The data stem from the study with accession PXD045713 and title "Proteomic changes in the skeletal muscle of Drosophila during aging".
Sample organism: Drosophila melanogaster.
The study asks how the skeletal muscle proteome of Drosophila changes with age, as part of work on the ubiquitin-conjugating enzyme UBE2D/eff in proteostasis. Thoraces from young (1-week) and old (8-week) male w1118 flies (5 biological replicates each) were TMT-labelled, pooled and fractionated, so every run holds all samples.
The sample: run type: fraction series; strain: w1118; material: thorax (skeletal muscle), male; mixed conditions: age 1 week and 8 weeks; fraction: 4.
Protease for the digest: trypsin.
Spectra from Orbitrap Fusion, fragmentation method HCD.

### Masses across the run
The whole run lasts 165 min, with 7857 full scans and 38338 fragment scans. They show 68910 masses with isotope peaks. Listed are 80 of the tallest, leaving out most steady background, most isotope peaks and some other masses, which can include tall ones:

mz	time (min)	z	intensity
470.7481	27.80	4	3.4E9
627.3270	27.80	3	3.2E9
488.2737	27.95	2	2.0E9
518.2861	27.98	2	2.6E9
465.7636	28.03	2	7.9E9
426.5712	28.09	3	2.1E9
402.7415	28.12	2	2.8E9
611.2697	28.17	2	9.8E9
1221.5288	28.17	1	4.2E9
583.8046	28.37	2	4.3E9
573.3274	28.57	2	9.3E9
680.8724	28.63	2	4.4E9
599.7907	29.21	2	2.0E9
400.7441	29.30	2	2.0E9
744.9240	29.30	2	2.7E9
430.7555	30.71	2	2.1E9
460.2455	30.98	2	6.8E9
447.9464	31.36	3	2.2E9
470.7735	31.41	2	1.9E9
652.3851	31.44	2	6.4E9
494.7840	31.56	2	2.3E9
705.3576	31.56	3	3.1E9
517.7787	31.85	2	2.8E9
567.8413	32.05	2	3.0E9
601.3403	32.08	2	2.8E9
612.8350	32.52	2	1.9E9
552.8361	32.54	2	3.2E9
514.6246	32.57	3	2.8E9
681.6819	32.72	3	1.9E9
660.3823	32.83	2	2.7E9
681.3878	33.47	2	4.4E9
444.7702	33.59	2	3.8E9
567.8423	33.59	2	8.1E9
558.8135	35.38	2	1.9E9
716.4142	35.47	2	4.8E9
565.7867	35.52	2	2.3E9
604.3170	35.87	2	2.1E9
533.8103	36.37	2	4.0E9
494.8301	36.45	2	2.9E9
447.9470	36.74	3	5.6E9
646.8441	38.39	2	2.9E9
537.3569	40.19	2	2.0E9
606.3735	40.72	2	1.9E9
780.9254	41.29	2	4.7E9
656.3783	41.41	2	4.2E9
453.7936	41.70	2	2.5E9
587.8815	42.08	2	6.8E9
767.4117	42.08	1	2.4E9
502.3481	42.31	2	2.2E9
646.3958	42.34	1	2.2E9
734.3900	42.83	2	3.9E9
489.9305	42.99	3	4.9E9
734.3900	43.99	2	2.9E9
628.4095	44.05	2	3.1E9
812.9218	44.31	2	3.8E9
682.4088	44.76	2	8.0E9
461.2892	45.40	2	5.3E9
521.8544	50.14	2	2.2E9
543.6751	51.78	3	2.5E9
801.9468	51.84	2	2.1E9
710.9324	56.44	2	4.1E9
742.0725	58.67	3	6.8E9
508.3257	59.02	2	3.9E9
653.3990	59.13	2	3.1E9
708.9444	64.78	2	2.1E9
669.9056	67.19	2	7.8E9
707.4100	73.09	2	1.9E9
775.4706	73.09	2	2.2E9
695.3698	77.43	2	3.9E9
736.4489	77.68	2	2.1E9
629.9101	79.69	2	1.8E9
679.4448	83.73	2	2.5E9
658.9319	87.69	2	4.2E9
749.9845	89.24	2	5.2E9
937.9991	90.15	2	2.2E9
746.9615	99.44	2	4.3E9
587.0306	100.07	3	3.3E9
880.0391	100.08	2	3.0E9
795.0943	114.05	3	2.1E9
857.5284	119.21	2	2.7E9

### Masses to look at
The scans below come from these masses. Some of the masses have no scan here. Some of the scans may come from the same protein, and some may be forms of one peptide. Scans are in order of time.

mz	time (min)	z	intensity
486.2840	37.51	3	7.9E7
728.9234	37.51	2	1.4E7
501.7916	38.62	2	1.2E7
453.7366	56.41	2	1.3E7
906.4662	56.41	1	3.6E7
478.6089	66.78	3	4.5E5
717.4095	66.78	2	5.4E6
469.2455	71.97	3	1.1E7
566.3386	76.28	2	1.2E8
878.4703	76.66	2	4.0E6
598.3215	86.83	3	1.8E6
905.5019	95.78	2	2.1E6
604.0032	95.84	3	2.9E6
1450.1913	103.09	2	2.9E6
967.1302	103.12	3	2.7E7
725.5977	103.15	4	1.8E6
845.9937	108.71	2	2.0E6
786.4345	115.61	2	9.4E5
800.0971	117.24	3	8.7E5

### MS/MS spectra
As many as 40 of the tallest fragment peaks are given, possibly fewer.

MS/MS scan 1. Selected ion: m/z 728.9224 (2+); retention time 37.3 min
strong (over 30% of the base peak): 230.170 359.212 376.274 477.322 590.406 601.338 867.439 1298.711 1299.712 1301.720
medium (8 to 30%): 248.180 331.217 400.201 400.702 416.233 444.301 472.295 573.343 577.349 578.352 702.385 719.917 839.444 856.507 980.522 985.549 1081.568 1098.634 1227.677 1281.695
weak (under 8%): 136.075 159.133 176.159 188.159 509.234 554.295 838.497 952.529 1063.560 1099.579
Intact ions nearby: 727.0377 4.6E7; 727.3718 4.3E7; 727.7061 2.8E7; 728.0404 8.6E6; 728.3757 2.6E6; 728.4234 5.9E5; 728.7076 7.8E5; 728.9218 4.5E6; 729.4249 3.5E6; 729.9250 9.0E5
Plausible peptides:
1. (+229.16)-EIEEHLTK(+229.16), almost certain
From: Proteasome subunit alpha type-6 (Prosalpha1, Q9XZJ4)
Annotated peaks: 230.170 [tag ion], 359.212 [b1], 867.439 [b5], 477.322 [y2], 376.274 [y1], 601.338 [b3], 590.406 [y3], 980.522 [b6], 331.217 [a1], 472.295 [b2], 839.444 [a5], 985.549 [y6], 856.507 [y5], 1098.634 [y7], 444.301 [a2], 719.917 [prec-H2O^2+], 573.343 [a3], 1081.568 [b7], 952.529 [a6], 1063.560 [b7-H2O], 509.234 [IEEH internal], 838.497 [y5-H2O]

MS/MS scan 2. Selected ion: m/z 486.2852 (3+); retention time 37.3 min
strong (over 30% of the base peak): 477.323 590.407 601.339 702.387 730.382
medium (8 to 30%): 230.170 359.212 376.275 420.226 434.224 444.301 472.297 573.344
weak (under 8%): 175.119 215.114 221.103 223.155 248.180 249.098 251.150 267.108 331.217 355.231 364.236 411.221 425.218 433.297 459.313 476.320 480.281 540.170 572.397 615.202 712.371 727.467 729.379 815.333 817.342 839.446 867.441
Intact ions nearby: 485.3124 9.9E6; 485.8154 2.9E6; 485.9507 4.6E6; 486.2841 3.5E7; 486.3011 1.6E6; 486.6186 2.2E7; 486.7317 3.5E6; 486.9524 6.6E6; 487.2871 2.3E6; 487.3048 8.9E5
Same neutral mass as scan 1, at another charge and at about the same time. Recurring here: scan 1's b1, b2, b3, b5, y1, y2 and y3.
Plausible peptides:
1. (+229.16)-EIEEHLTK(+229.16), almost certain
From: Proteasome subunit alpha type-6 (Prosalpha1, Q9XZJ4)
Annotated peaks: 730.382 [b4], 477.323 [y2], 601.339 [b3], 590.407 [y3], 702.387 [a4], 376.275 [y1], 434.224 [b5^2+], 230.170 [tag ion], 359.212 [b1], 472.297 [b2], 573.344 [a3], 444.301 [a2], 867.441 [b5], 572.397 [y3-H2O], 331.217 [a1], 267.108 [EH internal], 249.098 [EH-H2O internal], 223.155 [HL-CO internal], 251.150 [HL internal], 364.236 [y4^2+], 839.446 [a5], 459.313 [y2-H2O], 425.218 [b5-H2O^2+], 727.467 [y4], 712.371 [b4-H2O], 355.231 [y4-H2O^2+], 480.281 [prec-H2O^3+]

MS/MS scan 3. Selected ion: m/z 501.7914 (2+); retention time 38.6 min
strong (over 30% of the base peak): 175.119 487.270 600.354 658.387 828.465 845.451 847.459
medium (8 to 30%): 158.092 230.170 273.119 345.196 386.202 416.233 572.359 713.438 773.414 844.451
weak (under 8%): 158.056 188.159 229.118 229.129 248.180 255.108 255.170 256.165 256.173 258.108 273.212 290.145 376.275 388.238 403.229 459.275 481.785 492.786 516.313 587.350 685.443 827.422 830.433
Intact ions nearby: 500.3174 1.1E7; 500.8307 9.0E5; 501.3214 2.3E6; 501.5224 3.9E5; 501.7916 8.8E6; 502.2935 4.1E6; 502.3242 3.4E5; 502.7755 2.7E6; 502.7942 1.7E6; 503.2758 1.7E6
Plausible peptides:
1. (+229.16)-DAALLDR, almost certain
From: Signal recognition particle receptor subunit alpha homolog (SrpRalpha, Q9U5L1)
Annotated peaks: 175.119 [y1], 600.354 [b4], 487.270 [b3], 658.387 [y6], 828.465 [b6], 230.170 [tag ion], 345.196 [b1], 416.233 [b2], 713.438 [b5], 273.119 [y2-NH3], 158.092 [y1-NH3], 572.359 [a4], 386.202 [y3-NH3], 459.275 [a3], 388.238 [a2], 587.350 [y5], 290.145 [y2], 256.165 [AAL internal], 492.786 [prec-H2O^2+], 516.313 [y4], 403.229 [y3], 229.118 [LD internal], 685.443 [a5]

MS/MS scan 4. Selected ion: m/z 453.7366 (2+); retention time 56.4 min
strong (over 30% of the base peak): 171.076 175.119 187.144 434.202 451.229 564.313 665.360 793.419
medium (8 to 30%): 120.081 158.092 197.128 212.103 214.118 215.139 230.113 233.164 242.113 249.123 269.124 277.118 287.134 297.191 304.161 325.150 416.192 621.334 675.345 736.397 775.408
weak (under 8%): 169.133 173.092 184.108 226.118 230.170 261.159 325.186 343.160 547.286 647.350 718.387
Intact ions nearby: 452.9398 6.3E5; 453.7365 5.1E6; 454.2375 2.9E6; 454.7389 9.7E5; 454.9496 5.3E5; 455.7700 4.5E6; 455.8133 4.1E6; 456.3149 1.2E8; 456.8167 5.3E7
Plausible peptides:
1. (+42.01)-AGATLFER, almost certain
From: 26S proteasome non-ATPase regulatory subunit 11 (Rpn6, Q7KLV9)
Annotated peaks: 451.229 [y3], 171.076 [b2], 665.360 [y5], 175.119 [y1], 564.313 [y4], 793.419 [y7], 187.144 [TL-CO internal], 434.202 [y3-NH3], 212.103 [GAT-H2O internal], 120.081 [immonium F], 242.113 [b3], 277.118 [FE internal], 304.161 [y2], 775.408 [y7-H2O], 287.134 [y2-NH3], 230.113 [GAT internal], 215.139 [TL internal], 249.123 [FE-CO internal], 325.150 [b4-H2O], 214.118 [a3], 158.092 [y1-NH3], 197.128 [TL-H2O internal], 233.164 [LF-CO internal], 736.397 [y6], 261.159 [LF internal], 173.092 [AT internal], 647.350 [y5-H2O], 718.387 [y6-H2O], 547.286 [y4-NH3], 343.160 [b4]

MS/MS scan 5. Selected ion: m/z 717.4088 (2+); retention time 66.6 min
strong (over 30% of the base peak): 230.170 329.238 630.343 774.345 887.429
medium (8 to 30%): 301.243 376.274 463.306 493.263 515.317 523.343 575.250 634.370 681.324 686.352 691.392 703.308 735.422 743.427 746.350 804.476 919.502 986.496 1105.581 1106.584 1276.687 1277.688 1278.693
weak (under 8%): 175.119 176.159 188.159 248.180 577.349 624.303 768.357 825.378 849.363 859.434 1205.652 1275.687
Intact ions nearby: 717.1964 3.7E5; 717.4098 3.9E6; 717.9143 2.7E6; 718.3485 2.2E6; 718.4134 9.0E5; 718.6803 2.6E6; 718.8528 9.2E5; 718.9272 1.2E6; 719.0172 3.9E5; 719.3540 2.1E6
Plausible peptides:
1. (+229.16)-VWDLGGNSK(+229.16), almost certain
From: Signal recognition particle receptor subunit alpha homolog (SrpRalpha, Q9U5L1)
Annotated peaks: 230.170 [tag ion], 630.343 [b3], 329.238 [b1], 804.476 [y6], 301.243 [a1], 691.392 [y5], 376.274 [y1], 1106.584 [y8 isotope], 1105.581 [y8], 919.502 [y7], 463.306 [y2], 515.317 [b2], 743.427 [b4], 634.370 [y4], 577.349 [y3]

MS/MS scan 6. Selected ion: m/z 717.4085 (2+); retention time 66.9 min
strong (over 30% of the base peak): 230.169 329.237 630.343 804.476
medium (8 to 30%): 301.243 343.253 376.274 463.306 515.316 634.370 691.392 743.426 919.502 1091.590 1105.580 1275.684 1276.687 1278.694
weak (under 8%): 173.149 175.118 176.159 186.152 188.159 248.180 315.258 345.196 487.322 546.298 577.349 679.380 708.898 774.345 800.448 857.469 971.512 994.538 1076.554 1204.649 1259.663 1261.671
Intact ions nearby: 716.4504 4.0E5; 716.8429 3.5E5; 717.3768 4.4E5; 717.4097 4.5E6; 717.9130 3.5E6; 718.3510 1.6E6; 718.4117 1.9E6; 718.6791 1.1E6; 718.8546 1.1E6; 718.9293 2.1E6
The same precursor as scan 5 and at about the same time. Recurring here: that scan's y1, y2, y3, y4, y5, y6, y7 and y8.
Plausible peptides:
1. (+229.16)-VWDLGGNSK(+229.16), almost certain
From: Signal recognition particle receptor subunit alpha homolog (SrpRalpha, Q9U5L1)
Annotated peaks: 230.169 [tag ion], 630.343 [b3], 329.237 [b1], 804.476 [y6], 301.243 [a1], 1105.580 [y8], 691.392 [y5], 376.274 [y1], 919.502 [y7], 463.306 [y2], 634.370 [y4], 743.426 [b4], 515.316 [b2], 800.448 [b5], 971.512 [b7], 577.349 [y3], 708.898 [prec-NH3^2+], 857.469 [b6], 487.322 [a2]

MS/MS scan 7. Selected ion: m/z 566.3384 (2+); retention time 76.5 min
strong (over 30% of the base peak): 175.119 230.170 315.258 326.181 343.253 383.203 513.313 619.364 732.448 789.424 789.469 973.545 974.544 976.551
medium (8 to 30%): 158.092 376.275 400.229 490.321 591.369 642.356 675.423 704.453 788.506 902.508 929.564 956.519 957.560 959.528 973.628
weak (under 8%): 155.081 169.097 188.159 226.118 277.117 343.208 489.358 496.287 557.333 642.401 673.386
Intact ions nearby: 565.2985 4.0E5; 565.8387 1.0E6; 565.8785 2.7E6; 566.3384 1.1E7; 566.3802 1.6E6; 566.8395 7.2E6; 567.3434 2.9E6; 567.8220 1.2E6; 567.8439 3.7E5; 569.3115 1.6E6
Plausible peptides:
1. (+229.16)-IFEIGPAR, almost certain
From: Actin-related protein 1 (Arp1, P45889)
Annotated peaks: 619.364 [b3], 230.170 [tag ion], 789.469 [b5], 789.424 [y7], 513.313 [y5], 175.119 [y1], 343.253 [b1], 315.258 [a1], 383.203 [y4-NH3], 732.448 [b4], 326.181 [y3-NH3], 490.321 [b2], 591.369 [a3], 400.229 [y4], 642.356 [y6], 929.564 [a7], 704.453 [a4], 957.560 [b7], 158.092 [y1-NH3], 496.287 [y5-NH3], 557.333 [prec-H2O^2+], 343.208 [y3], 226.118 [GPA internal], 169.097 [PA internal], 277.117 [FE internal], 155.081 [GP internal]

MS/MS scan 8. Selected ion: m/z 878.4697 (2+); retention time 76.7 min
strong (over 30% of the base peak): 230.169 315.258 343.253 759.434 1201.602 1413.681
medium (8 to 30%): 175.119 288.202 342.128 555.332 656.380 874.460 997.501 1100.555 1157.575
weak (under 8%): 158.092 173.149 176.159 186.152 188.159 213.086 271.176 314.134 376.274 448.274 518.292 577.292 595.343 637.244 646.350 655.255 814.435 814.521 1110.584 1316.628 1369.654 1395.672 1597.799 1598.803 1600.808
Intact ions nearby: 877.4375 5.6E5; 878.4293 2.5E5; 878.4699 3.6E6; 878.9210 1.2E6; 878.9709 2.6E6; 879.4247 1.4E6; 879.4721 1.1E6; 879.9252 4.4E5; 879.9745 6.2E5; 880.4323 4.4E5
Plausible peptides:
1. (+229.16)-LPDTPEDIQTELR, almost certain
From: RalA-binding protein 1 (Rlip, Q9VDG2)
Annotated peaks: 230.169 [tag ion], 343.253 [b1], 315.258 [a1], 1413.681 [y12], 759.434 [y6], 1201.602 [y10], 555.332 [b3], 1100.555 [y9], 288.202 [y2], 997.501 [b7], 175.119 [y1], 656.380 [b4], 342.128 [PED internal], 874.460 [y7], 655.255 [PDTPED internal], 213.086 [PD internal], 271.176 [y2-NH3], 1110.584 [b8], 1316.628 [y11], 646.350 [y5], 314.134 [PDT internal], 158.092 [y1-NH3], 518.292 [y4], 1395.672 [y12-H2O]

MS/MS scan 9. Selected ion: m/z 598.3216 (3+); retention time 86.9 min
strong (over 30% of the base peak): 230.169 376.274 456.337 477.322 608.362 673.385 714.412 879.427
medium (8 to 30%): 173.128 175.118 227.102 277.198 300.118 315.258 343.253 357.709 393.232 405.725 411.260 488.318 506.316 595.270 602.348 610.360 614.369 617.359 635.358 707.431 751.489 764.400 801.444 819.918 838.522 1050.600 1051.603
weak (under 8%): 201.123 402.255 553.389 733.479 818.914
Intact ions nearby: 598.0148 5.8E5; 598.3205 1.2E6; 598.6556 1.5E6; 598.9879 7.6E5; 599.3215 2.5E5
Plausible peptides:
1. (+229.16)-YLEEDISPEISIR, almost certain
From: Interferon-related developmental regulator 1 (Ifrd1, Q9VQI5)
Annotated peaks: 879.427 [b5], 230.169 [tag ion], 714.412 [y6], 801.444 [y7], 488.318 [y4], 635.358 [b3], 617.359 [y5], 506.316 [b2], 393.232 [b1], 175.118 [y1], 357.709 [y6^2+], 764.400 [b4]

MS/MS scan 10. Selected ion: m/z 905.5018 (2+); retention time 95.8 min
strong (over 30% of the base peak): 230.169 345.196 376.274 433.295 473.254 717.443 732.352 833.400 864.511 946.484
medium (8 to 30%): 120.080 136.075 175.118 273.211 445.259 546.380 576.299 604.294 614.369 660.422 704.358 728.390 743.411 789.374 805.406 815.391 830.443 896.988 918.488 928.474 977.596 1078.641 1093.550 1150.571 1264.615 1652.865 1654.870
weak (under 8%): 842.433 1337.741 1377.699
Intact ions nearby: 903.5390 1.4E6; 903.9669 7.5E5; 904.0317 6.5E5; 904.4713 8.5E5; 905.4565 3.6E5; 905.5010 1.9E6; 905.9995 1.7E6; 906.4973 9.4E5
Plausible peptides:
1. (+229.16)-DQMQTLFGNIGK(+229.16), almost certain
From: Splicing factor SRp54 (Srp54, O61646)
Annotated peaks: 230.169 [tag ion], 433.295 [y2], 833.400 [b5], 732.352 [b4], 473.254 [b2], 717.443 [y5], 345.196 [b1], 864.511 [y6], 946.484 [b6], 376.274 [y1], 604.294 [b3], 1264.615 [b9], 1093.550 [b7], 1078.641 [y8], 977.596 [y7], 576.299 [a3], 546.380 [y3], 704.358 [a4], 445.259 [a2], 896.988 [prec-NH3^2+], 918.488 [a6], 120.080 [immonium F], 815.391 [b5-H2O], 1150.571 [b8], 928.474 [b6-H2O], 660.422 [y4], 805.406 [a5], 1377.699 [b10], 1337.741 [y10]

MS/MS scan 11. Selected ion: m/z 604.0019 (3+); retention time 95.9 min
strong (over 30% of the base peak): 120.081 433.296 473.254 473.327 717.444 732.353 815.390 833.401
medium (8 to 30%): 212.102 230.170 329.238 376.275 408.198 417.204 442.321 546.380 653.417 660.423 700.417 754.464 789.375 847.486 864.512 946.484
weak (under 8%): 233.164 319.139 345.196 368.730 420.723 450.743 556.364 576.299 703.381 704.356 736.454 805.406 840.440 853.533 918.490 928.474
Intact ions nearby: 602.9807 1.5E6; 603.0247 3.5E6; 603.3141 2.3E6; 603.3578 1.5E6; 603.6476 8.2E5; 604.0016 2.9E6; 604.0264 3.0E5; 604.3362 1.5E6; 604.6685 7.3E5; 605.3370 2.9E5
Same neutral mass as scan 10, in a different charge state and at about the same time. Recurring here: scan 10's b5, b6, y1, y2, y3, y4, y5 and y6.
Plausible peptides:
1. (+229.16)-DQMQTLFGNIGK(+229.16), almost certain
From: Splicing factor SRp54 (Srp54, O61646)
Annotated peaks: 433.296 [y2], 833.401 [b5], 815.390 [b5-H2O], 732.353 [b4], 120.081 [immonium F], 473.254 [b2], 717.444 [y5], 946.484 [b6], 230.170 [tag ion], 376.275 [y1], 864.512 [y6], 546.380 [y3], 700.417 [y5-NH3], 660.423 [y4], 847.486 [y6-NH3], 805.406 [a5], 928.474 [b6-H2O], 576.299 [a3], 345.196 [b1], 319.139 [FGN internal], 918.490 [a6], 704.356 [a4]

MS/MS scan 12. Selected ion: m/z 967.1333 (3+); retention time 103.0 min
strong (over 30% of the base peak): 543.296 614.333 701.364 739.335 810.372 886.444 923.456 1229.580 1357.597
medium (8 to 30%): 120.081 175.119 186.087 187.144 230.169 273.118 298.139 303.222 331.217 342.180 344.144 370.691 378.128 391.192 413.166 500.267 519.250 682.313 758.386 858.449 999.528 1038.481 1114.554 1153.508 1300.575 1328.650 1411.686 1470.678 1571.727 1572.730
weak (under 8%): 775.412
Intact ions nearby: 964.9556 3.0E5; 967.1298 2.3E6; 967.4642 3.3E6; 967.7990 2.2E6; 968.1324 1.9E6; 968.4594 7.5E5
Plausible peptides:
1. (+229.16)-TPDASGQIDDVTLGFDDLAGYQSER, almost certain
From: Galactose mutarotase (CG10467-RA, C5WLR2)
Annotated peaks: 886.444 [b7], 701.364 [b5], 1357.597 [y12], 739.335 [y6], 543.296 [b3], 1229.580 [b10], 614.333 [b4], 923.456 [y8], 810.372 [y7], 331.217 [b1], 1038.481 [y9], 230.169 [tag ion], 175.119 [y1], 758.386 [b6], 999.528 [b8], 1153.508 [y10], 1114.554 [b9], 344.144 [IDD internal], 858.449 [a7], 391.192 [y3], 1300.575 [y11], 519.250 [y4], 186.087 [GQ internal], 1470.678 [y13], 682.313 [y5], 1572.730 [y14 isotope], 1411.686 [b12-H2O], 1571.727 [y14], 273.118 [SGQ internal], 120.081 [immonium F], 303.222 [a1], 378.128 [FDD internal], 1328.650 [b11]

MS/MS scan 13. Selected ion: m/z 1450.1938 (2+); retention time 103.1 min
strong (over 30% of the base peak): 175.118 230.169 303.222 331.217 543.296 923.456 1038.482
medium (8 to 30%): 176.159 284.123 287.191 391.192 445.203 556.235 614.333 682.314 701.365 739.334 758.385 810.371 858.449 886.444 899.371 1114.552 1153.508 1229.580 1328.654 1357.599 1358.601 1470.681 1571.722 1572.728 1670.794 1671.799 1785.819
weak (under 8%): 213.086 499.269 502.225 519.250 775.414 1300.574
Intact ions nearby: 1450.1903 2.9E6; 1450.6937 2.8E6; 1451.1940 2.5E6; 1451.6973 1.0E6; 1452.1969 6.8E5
The same neutral mass as scan 12, in a different charge state and at about the same time. The peaks in common include that scan's y7, y8, y9, y10, y11, y12, y13 and y14.
Plausible peptides:
1. (+229.16)-TPDASGQIDDVTLGFDDLAGYQSER, almost certain
From: Galactose mutarotase (CG10467-RA, C5WLR2)
Annotated peaks: 923.456 [y8], 543.296 [b3], 230.169 [tag ion], 331.217 [b1], 1038.482 [y9], 303.222 [a1], 175.118 [y1], 1229.580 [b10], 1671.799 [y15 isotope], 886.444 [b7], 1358.601 [y12 isotope], 1670.794 [y15], 1357.599 [y12], 614.333 [b4], 739.334 [y6], 1114.552 [b9], 701.365 [b5], 810.371 [y7], 1572.728 [y14 isotope], 1785.819 [y16], 391.192 [y3], 858.449 [a7], 1470.681 [y13], 556.235 [PDASGQ internal], 758.385 [b6], 1153.508 [y10], 284.123 [PDA internal], 1328.654 [b11], 1571.722 [y14], 682.314 [y5], 213.086 [PD internal], 519.250 [y4], 502.225 [y4-NH3], 1300.574 [y11]

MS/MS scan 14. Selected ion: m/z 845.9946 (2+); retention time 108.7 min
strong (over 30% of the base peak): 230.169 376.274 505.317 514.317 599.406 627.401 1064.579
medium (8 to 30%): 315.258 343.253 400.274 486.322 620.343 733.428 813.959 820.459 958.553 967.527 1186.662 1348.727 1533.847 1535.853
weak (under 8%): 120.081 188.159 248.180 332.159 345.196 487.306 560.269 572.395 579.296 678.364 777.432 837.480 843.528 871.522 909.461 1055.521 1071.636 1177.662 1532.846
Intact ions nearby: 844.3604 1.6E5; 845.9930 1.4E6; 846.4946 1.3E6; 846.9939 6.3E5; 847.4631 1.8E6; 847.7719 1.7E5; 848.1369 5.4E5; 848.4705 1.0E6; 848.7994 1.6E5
Plausible peptides:
1. (+229.16)-LGNLPFSIDEK(+229.16), almost certain
From: 2-oxoglutarate and iron-dependent oxygenase JMJD4 homolog (JMJD4, Q9VJ97)
Annotated peaks: 230.169 [tag ion], 514.317 [b3], 1064.579 [y7], 505.317 [y2], 599.406 [a4], 627.401 [b4], 376.274 [y1], 620.343 [y3], 343.253 [b1], 315.258 [a1], 820.459 [y5], 486.322 [a3], 1186.662 [b9], 400.274 [b2], 1348.727 [y10], 733.428 [y4], 958.553 [b7], 967.527 [y6], 837.480 [prec-NH3^2+], 1177.662 [y8], 871.522 [b6], 120.081 [immonium F], 487.306 [y2-H2O], 843.528 [a6], 1071.636 [b8], 560.269 [PFSID internal], 332.159 [PFS internal]

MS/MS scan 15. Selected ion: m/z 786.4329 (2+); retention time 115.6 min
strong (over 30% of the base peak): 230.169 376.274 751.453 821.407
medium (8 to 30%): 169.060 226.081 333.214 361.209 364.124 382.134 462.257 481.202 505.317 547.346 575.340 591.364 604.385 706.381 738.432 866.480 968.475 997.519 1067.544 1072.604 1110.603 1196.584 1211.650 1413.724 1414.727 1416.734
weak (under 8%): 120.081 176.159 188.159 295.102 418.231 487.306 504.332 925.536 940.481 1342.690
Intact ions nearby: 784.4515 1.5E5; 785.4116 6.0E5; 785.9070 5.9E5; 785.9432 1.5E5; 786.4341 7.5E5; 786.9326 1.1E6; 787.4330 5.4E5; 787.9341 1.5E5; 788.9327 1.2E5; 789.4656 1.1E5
Plausible peptides:
1. (+229.16)-MTLMDFVEK(+229.16), almost certain
From: Interferon-related developmental regulator 1 (Ifrd1, Q9VQI5)
Annotated peaks: 230.169 [tag ion], 821.407 [b5], 376.274 [y1], 751.453 [y4], 505.317 [y2], 462.257 [b2], 361.209 [b1], 575.340 [b3], 968.475 [b6], 333.214 [a1], 1067.544 [b7], 866.480 [y5], 1211.650 [y8], 604.385 [y3], 997.519 [y6], 706.381 [b4], 1196.584 [b8], 1110.603 [y7], 547.346 [a3], 120.081 [immonium F], 487.306 [y2-H2O], 940.481 [a6]

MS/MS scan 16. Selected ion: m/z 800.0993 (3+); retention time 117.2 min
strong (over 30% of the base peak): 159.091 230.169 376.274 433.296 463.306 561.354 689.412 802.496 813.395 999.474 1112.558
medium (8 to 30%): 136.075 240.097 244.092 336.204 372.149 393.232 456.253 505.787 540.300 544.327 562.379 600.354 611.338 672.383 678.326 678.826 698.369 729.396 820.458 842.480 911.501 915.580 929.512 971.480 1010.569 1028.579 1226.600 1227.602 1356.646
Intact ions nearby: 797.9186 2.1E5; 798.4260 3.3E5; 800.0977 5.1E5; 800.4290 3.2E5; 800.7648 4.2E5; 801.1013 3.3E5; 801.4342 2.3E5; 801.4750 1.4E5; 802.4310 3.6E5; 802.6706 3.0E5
Plausible peptides:
1. (+229.16)-YFASDWLNEQLIQQGK(+229.16), almost certain
From: 2-oxoglutarate and iron-dependent oxygenase JMJD4 homolog (JMJD4, Q9VJ97)
Annotated peaks: 813.395 [b5], 433.296 [y2], 230.169 [tag ion], 999.474 [b6], 689.412 [y4], 561.354 [y3], 376.274 [y1], 159.091 [immonium W], 1112.558 [b7], 802.496 [y5], 672.383 [y4-NH3], 611.338 [b3], 244.092 [NE internal], 915.580 [y6], 1227.602 [b8 isotope], 698.369 [b4], 540.300 [b2], 393.232 [b1], 971.480 [a6], 544.327 [y3-NH3], 372.149 [NEQ internal], 1226.600 [b8], 136.075 [immonium Y]

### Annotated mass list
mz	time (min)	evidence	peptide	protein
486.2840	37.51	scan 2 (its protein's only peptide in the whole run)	(+229.16)-EIEEHLTK(+229.16)	Prosalpha1 (rests on one peptide)
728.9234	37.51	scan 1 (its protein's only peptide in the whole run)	(+229.16)-EIEEHLTK(+229.16)	Prosalpha1 (rests on one peptide)
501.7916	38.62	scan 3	(+229.16)-DAALLDR	SrpRalpha
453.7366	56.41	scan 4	(+42.01)-AGATLFER	Rpn6
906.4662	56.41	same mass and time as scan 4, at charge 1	(+42.01)-AGATLFER	Rpn6
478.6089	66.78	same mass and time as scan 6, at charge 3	(+229.16)-VWDLGGNSK(+229.16)	SrpRalpha
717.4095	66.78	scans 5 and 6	(+229.16)-VWDLGGNSK(+229.16)	SrpRalpha
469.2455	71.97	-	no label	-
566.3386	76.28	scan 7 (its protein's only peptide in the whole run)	(+229.16)-IFEIGPAR	Arp1 (rests on one peptide)
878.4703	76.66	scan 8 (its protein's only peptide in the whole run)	(+229.16)-LPDTPEDIQTELR	Rlip (rests on one peptide)
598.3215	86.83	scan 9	(+229.16)-YLEEDISPEISIR	Ifrd1
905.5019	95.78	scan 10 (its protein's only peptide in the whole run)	(+229.16)-DQMQTLFGNIGK(+229.16)	Srp54 (rests on one peptide)
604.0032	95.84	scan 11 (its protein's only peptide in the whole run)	(+229.16)-DQMQTLFGNIGK(+229.16)	Srp54 (rests on one peptide)
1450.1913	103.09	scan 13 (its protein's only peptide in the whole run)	(+229.16)-TPDASGQIDDVTLGFDDLAGYQSER	Galactose mutarotase (C5WLR2) (rests on one peptide)
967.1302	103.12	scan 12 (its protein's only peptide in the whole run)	(+229.16)-TPDASGQIDDVTLGFDDLAGYQSER	Galactose mutarotase (C5WLR2) (rests on one peptide)
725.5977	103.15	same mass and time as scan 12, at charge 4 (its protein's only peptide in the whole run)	(+229.16)-TPDASGQIDDVTLGFDDLAGYQSER	Galactose mutarotase (C5WLR2) (rests on one peptide)
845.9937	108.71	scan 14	(+229.16)-LGNLPFSIDEK(+229.16)	JMJD4
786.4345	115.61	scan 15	(+229.16)-MTLMDFVEK(+229.16)	Ifrd1
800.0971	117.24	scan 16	(+229.16)-YFASDWLNEQLIQQGK(+229.16)	JMJD4

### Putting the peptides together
- Scans 3, 5 and 6: 2 peptides of Signal recognition particle receptor subunit alpha homolog (SrpRalpha, Q9U5L1). These scans cover residues 221-236 of its 614 residues.
- Scans 9 and 15: 2 peptides of Interferon-related developmental regulator 1 (Ifrd1, Q9VQI5). These scans cover residues 95-103 and 320-332 of its 425 residues.
- Scans 14 and 16: 2 peptides of 2-oxoglutarate and iron-dependent oxygenase JMJD4 homolog (JMJD4, Q9VJ97). These scans cover residues 179-194 and 246-256 of its 425 residues.